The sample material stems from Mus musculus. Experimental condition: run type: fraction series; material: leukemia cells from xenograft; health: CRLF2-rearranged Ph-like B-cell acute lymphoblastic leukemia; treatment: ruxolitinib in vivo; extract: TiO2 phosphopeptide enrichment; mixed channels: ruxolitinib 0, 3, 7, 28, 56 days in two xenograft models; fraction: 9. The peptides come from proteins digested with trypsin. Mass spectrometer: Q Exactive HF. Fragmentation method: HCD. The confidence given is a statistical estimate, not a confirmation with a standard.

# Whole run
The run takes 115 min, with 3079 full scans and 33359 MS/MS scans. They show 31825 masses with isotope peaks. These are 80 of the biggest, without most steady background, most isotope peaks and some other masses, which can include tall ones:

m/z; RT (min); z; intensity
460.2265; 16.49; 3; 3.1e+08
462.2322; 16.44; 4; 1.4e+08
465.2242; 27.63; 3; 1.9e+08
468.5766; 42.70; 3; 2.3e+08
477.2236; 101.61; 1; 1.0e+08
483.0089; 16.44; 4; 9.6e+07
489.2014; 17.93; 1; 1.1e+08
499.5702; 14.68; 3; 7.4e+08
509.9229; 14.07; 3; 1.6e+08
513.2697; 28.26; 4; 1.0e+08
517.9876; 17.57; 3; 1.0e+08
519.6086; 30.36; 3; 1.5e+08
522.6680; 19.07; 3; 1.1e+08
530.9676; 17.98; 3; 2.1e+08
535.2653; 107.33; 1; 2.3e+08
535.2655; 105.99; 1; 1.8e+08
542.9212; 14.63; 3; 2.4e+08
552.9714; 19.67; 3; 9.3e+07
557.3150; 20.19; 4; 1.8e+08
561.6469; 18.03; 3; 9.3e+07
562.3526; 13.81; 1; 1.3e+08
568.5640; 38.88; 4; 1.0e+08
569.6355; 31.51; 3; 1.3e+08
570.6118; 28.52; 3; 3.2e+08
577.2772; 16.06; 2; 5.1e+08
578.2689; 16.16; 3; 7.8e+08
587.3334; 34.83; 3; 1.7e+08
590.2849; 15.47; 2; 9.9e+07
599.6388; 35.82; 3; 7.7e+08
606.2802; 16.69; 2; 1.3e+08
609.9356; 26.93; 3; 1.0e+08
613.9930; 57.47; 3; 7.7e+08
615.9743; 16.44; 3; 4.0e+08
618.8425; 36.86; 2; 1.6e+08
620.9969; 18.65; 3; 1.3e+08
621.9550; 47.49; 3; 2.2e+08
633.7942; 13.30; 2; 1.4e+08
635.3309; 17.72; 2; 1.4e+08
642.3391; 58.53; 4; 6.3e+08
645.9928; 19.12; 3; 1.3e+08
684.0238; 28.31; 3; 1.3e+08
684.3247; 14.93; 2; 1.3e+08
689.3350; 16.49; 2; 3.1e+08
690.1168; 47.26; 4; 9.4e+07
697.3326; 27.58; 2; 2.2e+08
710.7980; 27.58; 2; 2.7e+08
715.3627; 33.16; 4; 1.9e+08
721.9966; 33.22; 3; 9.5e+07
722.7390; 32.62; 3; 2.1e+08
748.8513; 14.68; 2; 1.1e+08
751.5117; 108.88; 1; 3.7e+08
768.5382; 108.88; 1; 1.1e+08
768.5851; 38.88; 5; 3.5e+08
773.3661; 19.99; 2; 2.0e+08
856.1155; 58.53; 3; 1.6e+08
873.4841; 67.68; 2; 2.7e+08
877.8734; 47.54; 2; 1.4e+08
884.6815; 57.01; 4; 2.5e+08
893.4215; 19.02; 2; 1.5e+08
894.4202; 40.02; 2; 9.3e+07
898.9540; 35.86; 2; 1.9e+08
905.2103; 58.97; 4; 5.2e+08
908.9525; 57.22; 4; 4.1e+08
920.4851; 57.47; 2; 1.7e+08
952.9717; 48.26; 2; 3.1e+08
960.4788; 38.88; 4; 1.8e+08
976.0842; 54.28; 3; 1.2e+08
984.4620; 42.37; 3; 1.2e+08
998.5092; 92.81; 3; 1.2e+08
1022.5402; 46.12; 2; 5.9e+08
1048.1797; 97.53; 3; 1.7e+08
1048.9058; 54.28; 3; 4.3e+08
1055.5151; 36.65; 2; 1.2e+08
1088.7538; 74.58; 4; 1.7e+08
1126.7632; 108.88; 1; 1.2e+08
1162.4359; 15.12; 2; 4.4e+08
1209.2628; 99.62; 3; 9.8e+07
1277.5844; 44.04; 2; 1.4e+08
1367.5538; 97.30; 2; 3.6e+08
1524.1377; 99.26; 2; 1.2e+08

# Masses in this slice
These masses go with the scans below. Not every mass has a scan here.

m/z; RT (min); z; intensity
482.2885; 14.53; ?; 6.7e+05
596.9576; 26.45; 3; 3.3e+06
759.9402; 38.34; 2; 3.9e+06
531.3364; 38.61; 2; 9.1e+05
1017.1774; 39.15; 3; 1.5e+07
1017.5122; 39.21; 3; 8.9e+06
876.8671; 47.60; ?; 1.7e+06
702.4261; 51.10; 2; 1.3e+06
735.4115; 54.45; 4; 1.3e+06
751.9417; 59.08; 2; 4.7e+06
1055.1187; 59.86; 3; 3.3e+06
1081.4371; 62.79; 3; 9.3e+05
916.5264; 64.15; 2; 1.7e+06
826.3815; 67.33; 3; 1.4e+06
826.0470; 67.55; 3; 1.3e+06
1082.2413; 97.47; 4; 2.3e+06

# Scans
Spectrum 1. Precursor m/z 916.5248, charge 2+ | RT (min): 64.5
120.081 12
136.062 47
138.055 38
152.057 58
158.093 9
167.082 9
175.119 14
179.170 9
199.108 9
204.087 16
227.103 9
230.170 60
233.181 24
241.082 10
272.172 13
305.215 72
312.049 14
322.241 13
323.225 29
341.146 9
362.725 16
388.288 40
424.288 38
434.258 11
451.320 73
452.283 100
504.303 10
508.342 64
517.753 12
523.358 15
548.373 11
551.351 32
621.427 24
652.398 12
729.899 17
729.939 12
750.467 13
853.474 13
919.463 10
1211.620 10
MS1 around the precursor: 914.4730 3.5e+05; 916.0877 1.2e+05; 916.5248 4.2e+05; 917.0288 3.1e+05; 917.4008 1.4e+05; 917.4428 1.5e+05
What it could be:
- (tmtpro)-FVTSNTQELGK(tmtpro)	almost certain
Peak identities:
m/z 120.08: imm F
m/z 305.22: intact tag
m/z 424.29: a1+
m/z 451.32: y1+
m/z 452.28: b1+
m/z 508.34: y2+
m/z 523.36: a2+
m/z 551.35: b2+
m/z 621.43: y3+
m/z 652.40: b3+
m/z 750.47: y4+
m/z 853.47: b5+
m/z 1211.62: b8+

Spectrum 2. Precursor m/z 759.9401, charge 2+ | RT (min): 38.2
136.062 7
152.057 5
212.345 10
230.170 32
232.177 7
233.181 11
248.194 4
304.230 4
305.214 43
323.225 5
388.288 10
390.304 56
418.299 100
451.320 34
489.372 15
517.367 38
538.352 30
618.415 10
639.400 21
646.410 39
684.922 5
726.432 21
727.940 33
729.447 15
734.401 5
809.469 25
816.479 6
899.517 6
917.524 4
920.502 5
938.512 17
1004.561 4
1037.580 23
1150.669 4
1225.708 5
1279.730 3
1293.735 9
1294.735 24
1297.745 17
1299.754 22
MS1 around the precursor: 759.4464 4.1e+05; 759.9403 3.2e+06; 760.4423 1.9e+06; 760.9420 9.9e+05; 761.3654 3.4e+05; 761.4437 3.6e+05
What it could be:
- (tmtpro)-IVEM(ox)STSK(tmtpro)	almost certain
Peak identities:
m/z 305.21: intact tag
m/z 390.30: a1+
m/z 418.30: b1+
m/z 451.32: y1+
m/z 489.37: a2+
m/z 517.37: b2+
m/z 538.35: y2+
m/z 618.42: a3+
m/z 639.40: y3+
m/z 646.41: b3+
m/z 726.43: y4+
m/z 727.94: precursor-CH4SO++
m/z 729.45: b4-CH4SO+
m/z 809.47: y5-CH4SO+
m/z 816.48: b5-CH4SO+
m/z 917.52: b6-CH4SO+
m/z 938.51: y6-CH4SO+
m/z 1004.56: b7-CH4SO+
m/z 1037.58: y7-CH4SO+

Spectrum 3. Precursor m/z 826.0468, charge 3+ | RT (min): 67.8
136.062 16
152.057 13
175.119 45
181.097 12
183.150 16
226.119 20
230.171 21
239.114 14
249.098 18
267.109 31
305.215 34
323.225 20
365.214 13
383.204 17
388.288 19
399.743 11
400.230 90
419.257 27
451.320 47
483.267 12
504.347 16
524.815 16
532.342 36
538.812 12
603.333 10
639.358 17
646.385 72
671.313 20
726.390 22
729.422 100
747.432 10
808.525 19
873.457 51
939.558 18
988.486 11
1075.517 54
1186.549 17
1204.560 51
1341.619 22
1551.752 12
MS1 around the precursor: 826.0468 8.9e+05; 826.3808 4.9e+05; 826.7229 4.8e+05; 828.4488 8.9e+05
What it could be:
- (tmtpro)-GGLNT(ph)PLHESDFSGVT(ph)PQR	almost certain
Peak identities:
m/z 175.12: y1+
m/z 226.12: int(PQ)
m/z 239.11: int(HE-CO)
m/z 249.10: int(HE-H2O)
m/z 267.11: int(HE)
m/z 305.22: intact tag
m/z 383.20: y3-NH3+
m/z 400.23: y3+
m/z 419.26: b2+
m/z 483.27: y4-H3PO4+
m/z 504.35: a3+
m/z 532.34: b3+
m/z 538.81: b8-H3PO4++
m/z 603.33: b9-H3PO4++
m/z 639.36: y6-H3PO4+
m/z 646.39: b4+
m/z 671.31: y12-H3PO4++
m/z 726.39: y7-H3PO4+
m/z 729.42: b5-H3PO4+
m/z 873.46: y8-H3PO4+
m/z 939.56: b7-H3PO4+
m/z 988.49: y9-H3PO4+
m/z 1075.52: y10-H3PO4+
m/z 1204.56: y11-H3PO4+
m/z 1341.62: y12-H3PO4+
m/z 1551.75: y14-H3PO4+

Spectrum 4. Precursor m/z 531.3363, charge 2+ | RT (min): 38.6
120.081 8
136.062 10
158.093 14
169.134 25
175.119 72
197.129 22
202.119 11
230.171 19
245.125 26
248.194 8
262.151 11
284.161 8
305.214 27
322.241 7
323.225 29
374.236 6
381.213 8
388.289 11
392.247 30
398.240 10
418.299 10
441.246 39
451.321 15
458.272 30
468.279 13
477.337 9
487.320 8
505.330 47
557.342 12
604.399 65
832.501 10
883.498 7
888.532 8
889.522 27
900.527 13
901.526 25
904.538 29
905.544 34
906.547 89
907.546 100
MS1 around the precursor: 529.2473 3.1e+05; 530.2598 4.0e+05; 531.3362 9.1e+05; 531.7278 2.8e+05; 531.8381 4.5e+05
What it could be:
- (tmtpro)-SIVPVSR	almost certain
Peak identities:
m/z 158.09: y1-NH3+
m/z 175.12: y1+
m/z 245.13: y2-NH3+
m/z 262.15: y2+
m/z 284.16: int(PVS)
m/z 305.21: intact tag
m/z 392.25: b1+
m/z 441.25: y4-NH3+
m/z 458.27: y4+
m/z 477.34: a2+
m/z 487.32: b2-H2O+
m/z 505.33: b2+
m/z 557.34: y5+
m/z 604.40: b3+

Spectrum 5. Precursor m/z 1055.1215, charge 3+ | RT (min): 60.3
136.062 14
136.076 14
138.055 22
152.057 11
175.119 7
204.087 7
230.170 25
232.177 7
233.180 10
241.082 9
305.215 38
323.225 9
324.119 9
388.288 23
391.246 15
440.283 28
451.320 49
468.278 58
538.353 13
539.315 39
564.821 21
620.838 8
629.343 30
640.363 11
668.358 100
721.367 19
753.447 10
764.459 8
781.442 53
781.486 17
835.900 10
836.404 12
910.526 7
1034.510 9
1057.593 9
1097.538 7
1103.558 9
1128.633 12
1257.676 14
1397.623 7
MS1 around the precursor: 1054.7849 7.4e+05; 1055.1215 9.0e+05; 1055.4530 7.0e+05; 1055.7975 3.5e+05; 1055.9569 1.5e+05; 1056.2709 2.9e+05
What it could be:
- (tmtpro)-YAEISS(ph)DEDNDS(ph)DEAFESSRK(tmtpro) at M+1	more likely than not
- (tmtpro)-YAEIS(ph)SDEDNDS(ph)DEAFESSRK(tmtpro) at M+1	less likely
These differ only in where the modification sits.
Peak identities under the best match:
m/z 136.08: imm Y
m/z 305.22: intact tag
m/z 391.25: y4++
m/z 440.28: a1+
m/z 451.32: y1+
m/z 468.28: b1+
m/z 539.32: b2+
m/z 564.82: y7++
m/z 629.34: y8++
m/z 640.36: a3+
m/z 668.36: b3+
m/z 721.37: y10-H3PO4++
m/z 753.45: a4+
m/z 764.46: y4-NH3+
m/z 781.44: b4+
m/z 781.49: y4+
m/z 835.90: y12-H3PO4++
m/z 836.40: y12-H3PO4++ isotope
m/z 910.53: y5+
m/z 1057.59: y6+
m/z 1128.63: y7+
m/z 1257.68: y8+

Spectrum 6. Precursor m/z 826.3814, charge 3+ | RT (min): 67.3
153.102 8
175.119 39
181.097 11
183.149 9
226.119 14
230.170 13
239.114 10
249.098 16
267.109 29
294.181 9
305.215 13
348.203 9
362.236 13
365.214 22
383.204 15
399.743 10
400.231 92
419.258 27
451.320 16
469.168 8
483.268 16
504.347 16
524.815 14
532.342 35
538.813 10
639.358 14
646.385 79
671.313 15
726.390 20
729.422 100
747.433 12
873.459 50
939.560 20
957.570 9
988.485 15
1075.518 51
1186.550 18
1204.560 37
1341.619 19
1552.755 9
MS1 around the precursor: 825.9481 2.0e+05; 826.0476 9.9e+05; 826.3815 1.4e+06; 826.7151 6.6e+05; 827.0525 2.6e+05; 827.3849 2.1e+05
What it could be:
- (tmtpro)-GGLNT(ph)PLHESDFSGVT(ph)PQR at M+1	almost certain
Peak identities:
m/z 175.12: y1+
m/z 226.12: int(PQ)
m/z 239.11: int(HE-CO)
m/z 249.10: int(HE-H2O)
m/z 267.11: int(HE)
m/z 305.22: intact tag
m/z 348.20: int(PLH)
m/z 362.24: b1+
m/z 383.20: y3-NH3+
m/z 400.23: y3+
m/z 419.26: b2+
m/z 469.17: int(HESD)
m/z 483.27: y4-H3PO4+
m/z 504.35: a3+
m/z 532.34: b3+
m/z 538.81: b8-H3PO4++
m/z 639.36: y6-H3PO4+
m/z 646.39: b4+
m/z 671.31: y12-H3PO4++
m/z 726.39: y7-H3PO4+
m/z 729.42: b5-H3PO4+
m/z 873.46: y8-H3PO4+
m/z 939.56: b7-H3PO4+
m/z 988.49: y9-H3PO4+
m/z 1075.52: y10-H3PO4+
m/z 1204.56: y11-H3PO4+
m/z 1341.62: y12-H3PO4+

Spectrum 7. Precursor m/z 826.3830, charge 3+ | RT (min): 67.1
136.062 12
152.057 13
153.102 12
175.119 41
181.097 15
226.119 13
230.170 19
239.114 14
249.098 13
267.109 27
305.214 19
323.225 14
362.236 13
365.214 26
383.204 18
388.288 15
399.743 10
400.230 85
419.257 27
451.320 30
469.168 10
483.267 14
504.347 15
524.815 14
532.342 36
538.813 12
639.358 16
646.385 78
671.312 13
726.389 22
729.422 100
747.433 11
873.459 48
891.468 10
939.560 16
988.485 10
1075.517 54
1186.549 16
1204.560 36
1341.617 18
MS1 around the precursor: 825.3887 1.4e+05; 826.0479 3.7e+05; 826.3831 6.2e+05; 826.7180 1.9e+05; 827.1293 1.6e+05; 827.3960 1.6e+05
What it could be:
- (tmtpro)-GGLNT(ph)PLHESDFSGVT(ph)PQR at M+1	almost certain
Peak identities:
m/z 175.12: y1+
m/z 226.12: int(PQ)
m/z 239.11: int(HE-CO)
m/z 249.10: int(HE-H2O)
m/z 267.11: int(HE)
m/z 305.21: intact tag
m/z 362.24: b1+
m/z 383.20: y3-NH3+
m/z 400.23: y3+
m/z 419.26: b2+
m/z 469.17: int(HESD)
m/z 483.27: y4-H3PO4+
m/z 504.35: a3+
m/z 532.34: b3+
m/z 538.81: b8-H3PO4++
m/z 639.36: y6-H3PO4+
m/z 646.39: b4+
m/z 671.31: y12-H3PO4++
m/z 726.39: y7-H3PO4+
m/z 729.42: b5-H3PO4+
m/z 873.46: y8-H3PO4+
m/z 939.56: b7-H3PO4+
m/z 988.49: y9-H3PO4+
m/z 1075.52: y10-H3PO4+
m/z 1204.56: y11-H3PO4+
m/z 1341.62: y12-H3PO4+

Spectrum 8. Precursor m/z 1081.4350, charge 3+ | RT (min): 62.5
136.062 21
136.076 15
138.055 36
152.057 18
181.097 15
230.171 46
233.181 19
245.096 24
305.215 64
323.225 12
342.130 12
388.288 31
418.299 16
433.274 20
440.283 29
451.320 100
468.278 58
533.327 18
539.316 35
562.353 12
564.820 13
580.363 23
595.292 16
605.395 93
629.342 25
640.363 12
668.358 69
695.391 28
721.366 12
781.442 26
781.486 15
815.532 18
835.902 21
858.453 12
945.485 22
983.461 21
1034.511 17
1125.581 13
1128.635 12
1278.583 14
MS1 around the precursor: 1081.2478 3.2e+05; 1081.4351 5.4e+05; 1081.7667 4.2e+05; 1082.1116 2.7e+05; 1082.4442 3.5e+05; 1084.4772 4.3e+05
What it could be:
- (tmtpro)-YAEIS(ph)S(ph)DEDNDS(ph)DEAFESSRK(tmtpro)	highly likely
Peak identities:
m/z 136.08: imm Y
m/z 305.22: intact tag
m/z 440.28: a1+
m/z 451.32: y1+
m/z 468.28: b1+
m/z 539.32: b2+
m/z 564.82: y7++
m/z 629.34: y8++
m/z 640.36: a3+
m/z 668.36: b3+
m/z 721.37: y10-H3PO4++
m/z 781.44: b4+
m/z 781.49: y4+
m/z 835.90: y12-H3PO4++
m/z 1128.64: y7+

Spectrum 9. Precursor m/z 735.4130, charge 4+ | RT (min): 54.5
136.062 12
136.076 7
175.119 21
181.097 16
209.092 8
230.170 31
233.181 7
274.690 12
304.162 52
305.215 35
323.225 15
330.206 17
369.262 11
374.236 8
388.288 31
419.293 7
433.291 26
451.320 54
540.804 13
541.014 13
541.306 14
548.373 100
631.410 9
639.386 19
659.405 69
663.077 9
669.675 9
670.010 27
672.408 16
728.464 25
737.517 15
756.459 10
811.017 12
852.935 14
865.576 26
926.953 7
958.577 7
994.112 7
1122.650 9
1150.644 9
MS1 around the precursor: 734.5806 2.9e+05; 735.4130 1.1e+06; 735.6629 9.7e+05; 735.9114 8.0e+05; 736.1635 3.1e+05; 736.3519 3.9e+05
What it could be:
- (tmtpro)-K(tmtpro)QPPK(tmtpro)EPS(ph)EVPT(ph)PK(tmtpro)	almost certain
Peak identities:
m/z 274.69: y2++
m/z 305.22: intact tag
m/z 369.26: b1++
m/z 433.29: b2++
m/z 451.32: y1+
m/z 541.01: b6+++
m/z 548.37: y2+
m/z 631.41: y3-H3PO4+
m/z 659.41: int(PK(tmtpro)E)
m/z 728.46: y4-H3PO4+
m/z 737.52: b1+
m/z 756.46: int(PPK(tmtpro)E)
m/z 811.02: b6++
m/z 865.58: b2+
m/z 958.58: b9-H3PO4++

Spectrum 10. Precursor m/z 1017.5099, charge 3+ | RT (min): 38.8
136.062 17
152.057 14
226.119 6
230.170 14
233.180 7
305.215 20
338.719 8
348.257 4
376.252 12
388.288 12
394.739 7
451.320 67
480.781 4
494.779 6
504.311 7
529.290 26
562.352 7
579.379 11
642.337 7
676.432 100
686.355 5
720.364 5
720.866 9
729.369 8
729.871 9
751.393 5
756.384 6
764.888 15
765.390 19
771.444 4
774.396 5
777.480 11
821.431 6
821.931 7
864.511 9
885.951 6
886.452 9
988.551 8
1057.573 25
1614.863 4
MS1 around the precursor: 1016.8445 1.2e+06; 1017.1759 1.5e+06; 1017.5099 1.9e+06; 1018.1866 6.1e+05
What it could be:
- (tmtpro)-AQQRAES(ph)PETSAVESTQSTPQK(tmtpro) at M+2	almost certain
Peak identities:
m/z 226.12: int(PQ)
m/z 305.22: intact tag
m/z 338.72: y3++
m/z 348.26: a1+
m/z 376.25: b1+
m/z 394.74: b4++
m/z 451.32: y1+
m/z 494.78: b6++
m/z 504.31: b2+
m/z 529.29: b7-H3PO4++
m/z 562.35: y2-NH3+
m/z 579.38: y2+
m/z 642.34: b9-H3PO4++
m/z 676.43: y3+
m/z 771.44: b4-NH3+
m/z 777.48: y4+
m/z 821.43: b13-H3PO4++
m/z 821.93: b13-H3PO4++ isotope
m/z 864.51: y5+
m/z 885.95: b14-H3PO4++
m/z 886.45: b14-H3PO4++ isotope
m/z 988.55: b6+
m/z 1057.57: b7-H3PO4+

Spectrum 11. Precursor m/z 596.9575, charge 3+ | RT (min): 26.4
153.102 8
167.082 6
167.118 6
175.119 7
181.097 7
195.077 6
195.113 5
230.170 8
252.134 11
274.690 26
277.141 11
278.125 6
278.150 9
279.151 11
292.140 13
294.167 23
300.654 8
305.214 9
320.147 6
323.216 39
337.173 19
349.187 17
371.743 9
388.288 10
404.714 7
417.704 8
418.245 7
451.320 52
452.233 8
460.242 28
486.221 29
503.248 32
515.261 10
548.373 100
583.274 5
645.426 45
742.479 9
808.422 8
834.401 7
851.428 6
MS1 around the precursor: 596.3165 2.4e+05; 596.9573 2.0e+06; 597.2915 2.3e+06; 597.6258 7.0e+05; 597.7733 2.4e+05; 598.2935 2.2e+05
What it could be: unknown

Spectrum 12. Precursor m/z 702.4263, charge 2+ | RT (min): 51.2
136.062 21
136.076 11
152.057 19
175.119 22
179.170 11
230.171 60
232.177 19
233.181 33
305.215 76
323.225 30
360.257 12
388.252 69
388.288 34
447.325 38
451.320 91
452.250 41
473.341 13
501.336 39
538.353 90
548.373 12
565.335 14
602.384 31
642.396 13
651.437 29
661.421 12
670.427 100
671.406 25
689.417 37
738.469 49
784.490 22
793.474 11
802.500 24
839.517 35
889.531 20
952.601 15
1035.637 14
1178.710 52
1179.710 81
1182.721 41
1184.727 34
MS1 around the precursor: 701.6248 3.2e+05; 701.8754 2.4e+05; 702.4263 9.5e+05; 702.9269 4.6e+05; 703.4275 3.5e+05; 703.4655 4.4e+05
What it could be:
- (tmtpro)-M(ox)LTSISK(tmtpro)	almost certain
Peak identities:
m/z 305.22: intact tag
m/z 451.32: y1+
m/z 452.25: b1+
m/z 501.34: b2-CH4SO+
m/z 538.35: y2+
m/z 565.34: b2+
m/z 602.38: b3-CH4SO+
m/z 651.44: y3+
m/z 670.43: precursor-CH4SO++
m/z 689.42: b4-CH4SO+
m/z 738.47: y4+
m/z 802.50: b5-CH4SO+
m/z 839.52: y5+
m/z 889.53: b6-CH4SO+
m/z 952.60: y6+

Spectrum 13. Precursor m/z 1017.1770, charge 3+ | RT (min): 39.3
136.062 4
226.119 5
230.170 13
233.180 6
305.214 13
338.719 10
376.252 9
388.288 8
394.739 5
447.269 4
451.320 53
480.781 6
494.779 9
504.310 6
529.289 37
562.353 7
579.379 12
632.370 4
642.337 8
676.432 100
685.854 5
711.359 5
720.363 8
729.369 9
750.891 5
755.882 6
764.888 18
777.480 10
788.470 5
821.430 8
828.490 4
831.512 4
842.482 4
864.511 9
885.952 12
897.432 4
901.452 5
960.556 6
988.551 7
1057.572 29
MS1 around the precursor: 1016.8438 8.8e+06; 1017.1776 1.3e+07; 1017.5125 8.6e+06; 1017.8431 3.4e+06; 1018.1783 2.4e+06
What it could be:
- (tmtpro)-AQQRAES(ph)PETSAVESTQSTPQK(tmtpro) at M+1	almost certain
Peak identities:
m/z 226.12: int(PQ)
m/z 305.21: intact tag
m/z 338.72: y3++
m/z 376.25: b1+
m/z 394.74: b4++
m/z 451.32: y1+
m/z 494.78: b6++
m/z 504.31: b2+
m/z 529.29: b7-H3PO4++
m/z 562.35: y2-NH3+
m/z 579.38: y2+
m/z 632.37: b3+
m/z 642.34: b9-H3PO4++
m/z 676.43: y3+
m/z 777.48: y4+
m/z 788.47: b4+
m/z 821.43: b13-H3PO4++
m/z 842.48: b5-NH3+
m/z 864.51: y5+
m/z 885.95: b14-H3PO4++
m/z 960.56: a6+
m/z 988.55: b6+
m/z 1057.57: b7-H3PO4+

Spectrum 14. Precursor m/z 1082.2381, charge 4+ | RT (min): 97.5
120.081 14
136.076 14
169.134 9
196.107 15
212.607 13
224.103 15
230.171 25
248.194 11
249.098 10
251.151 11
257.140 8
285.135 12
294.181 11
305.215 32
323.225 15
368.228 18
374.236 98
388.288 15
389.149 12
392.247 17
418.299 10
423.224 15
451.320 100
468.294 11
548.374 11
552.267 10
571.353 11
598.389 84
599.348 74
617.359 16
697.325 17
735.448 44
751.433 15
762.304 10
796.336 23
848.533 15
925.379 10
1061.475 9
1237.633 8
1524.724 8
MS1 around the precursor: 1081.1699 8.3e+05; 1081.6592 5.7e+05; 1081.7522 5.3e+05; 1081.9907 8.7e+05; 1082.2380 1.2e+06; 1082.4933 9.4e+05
What it could be:
- [+304.2071]-S[+79.9663]PQPPVEEEDEHFDDTVVC[+58.0055]LDTYNC[+58.0055]DLHFK[+304.2071]	about even
Peak identities:
m/z 120.08: imm F
m/z 136.08: imm Y
m/z 251.15: int(LH)
m/z 257.14: int(HF-CO)
m/z 285.14: int(HF)
m/z 294.18: int(PPV)
m/z 305.22: intact tag
m/z 368.23: y3++
m/z 423.22: int(PPVE)
m/z 451.32: y1+
m/z 552.27: int(PPVEE)
m/z 598.39: y2+
m/z 599.35: b3-H3PO4+
m/z 697.33: b3+
m/z 735.45: y3+
m/z 848.53: y4+

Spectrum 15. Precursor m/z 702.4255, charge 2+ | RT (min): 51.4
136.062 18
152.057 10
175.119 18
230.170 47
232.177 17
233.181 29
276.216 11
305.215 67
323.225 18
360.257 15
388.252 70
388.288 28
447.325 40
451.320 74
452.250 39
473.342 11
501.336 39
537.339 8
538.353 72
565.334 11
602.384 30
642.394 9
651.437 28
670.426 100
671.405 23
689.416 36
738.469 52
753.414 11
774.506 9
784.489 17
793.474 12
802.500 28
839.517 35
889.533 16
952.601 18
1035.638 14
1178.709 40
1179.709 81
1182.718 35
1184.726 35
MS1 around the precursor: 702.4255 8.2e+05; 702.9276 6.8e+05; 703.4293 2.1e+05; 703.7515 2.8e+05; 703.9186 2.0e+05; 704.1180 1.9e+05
Same precursor as scan 12 and at about the same time. Recurring here: that scan's b1+, b2+, y1+, y2+, y3+, y4+, y5+ and y6+.
What it could be:
- (tmtpro)-M(ox)LTSISK(tmtpro)	almost certain
Peak identities:
m/z 305.22: intact tag
m/z 451.32: y1+
m/z 452.25: b1+
m/z 501.34: b2-CH4SO+
m/z 537.34: a2+
m/z 538.35: y2+
m/z 565.33: b2+
m/z 602.38: b3-CH4SO+
m/z 651.44: y3+
m/z 670.43: precursor-CH4SO++
m/z 689.42: b4-CH4SO+
m/z 738.47: y4+
m/z 753.41: b4+
m/z 802.50: b5-CH4SO+
m/z 839.52: y5+
m/z 889.53: b6-CH4SO+
m/z 952.60: y6+

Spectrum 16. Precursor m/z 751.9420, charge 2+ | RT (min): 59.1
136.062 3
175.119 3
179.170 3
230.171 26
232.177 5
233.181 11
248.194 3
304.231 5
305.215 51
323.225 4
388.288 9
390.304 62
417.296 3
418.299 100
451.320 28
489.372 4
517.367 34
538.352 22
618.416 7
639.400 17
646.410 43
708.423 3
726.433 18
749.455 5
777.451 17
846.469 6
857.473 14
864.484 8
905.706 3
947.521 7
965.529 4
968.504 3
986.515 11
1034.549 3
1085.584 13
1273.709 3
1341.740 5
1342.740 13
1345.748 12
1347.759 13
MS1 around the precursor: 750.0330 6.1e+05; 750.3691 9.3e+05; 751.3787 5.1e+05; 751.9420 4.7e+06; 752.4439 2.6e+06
Relative to scan 2, the neutral mass is about 16.00 Da lighter. The peaks in common include that scan's b1+, b2+, b3+, y1+, y2+, y3+ and y4+.
What it could be:
- (tmtpro)-IVEMSTSK(tmtpro)	almost certain
Peak identities:
m/z 305.22: intact tag
m/z 390.30: a1+
m/z 418.30: b1+
m/z 451.32: y1+
m/z 489.37: a2+
m/z 517.37: b2+
m/z 538.35: y2+
m/z 618.42: a3+
m/z 639.40: y3+
m/z 646.41: b3+
m/z 708.42: y4-H2O+
m/z 726.43: y4+
m/z 749.46: a4+
m/z 777.45: b4+
m/z 846.47: b5-H2O+
m/z 857.47: y5+
m/z 864.48: b5+
m/z 947.52: b6-H2O+
m/z 965.53: b6+
m/z 968.50: y6-H2O+
m/z 986.52: y6+
m/z 1034.55: b7-H2O+
m/z 1085.58: y7+

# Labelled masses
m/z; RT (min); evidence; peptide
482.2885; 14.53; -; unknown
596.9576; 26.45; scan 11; unknown
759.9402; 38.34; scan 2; (tmtpro)-IVEM(ox)STSK(tmtpro)
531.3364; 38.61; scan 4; (tmtpro)-SIVPVSR
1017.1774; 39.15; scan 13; (tmtpro)-AQQRAES(ph)PETSAVESTQSTPQK(tmtpro) at M+1
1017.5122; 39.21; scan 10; (tmtpro)-AQQRAES(ph)PETSAVESTQSTPQK(tmtpro) at M+2
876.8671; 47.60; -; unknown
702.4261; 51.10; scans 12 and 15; (tmtpro)-M(ox)LTSISK(tmtpro)
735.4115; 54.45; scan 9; (tmtpro)-K(tmtpro)QPPK(tmtpro)EPS(ph)EVPT(ph)PK(tmtpro)
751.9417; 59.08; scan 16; (tmtpro)-IVEMSTSK(tmtpro)
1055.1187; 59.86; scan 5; (tmtpro)-YAEISS(ph)DEDNDS(ph)DEAFESSRK(tmtpro) at M+1 (site uncertain)
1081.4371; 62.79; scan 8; (tmtpro)-YAEIS(ph)S(ph)DEDNDS(ph)DEAFESSRK(tmtpro)
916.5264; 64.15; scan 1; (tmtpro)-FVTSNTQELGK(tmtpro)
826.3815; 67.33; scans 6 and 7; (tmtpro)-GGLNT(ph)PLHESDFSGVT(ph)PQR at M+1
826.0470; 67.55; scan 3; (tmtpro)-GGLNT(ph)PLHESDFSGVT(ph)PQR
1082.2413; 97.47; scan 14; [+304.2071]-S[+79.9663]PQPPVEEEDEHFDDTVVC[+58.0055]LDTYNC[+58.0055]DLHFK[+304.2071] (uncertain)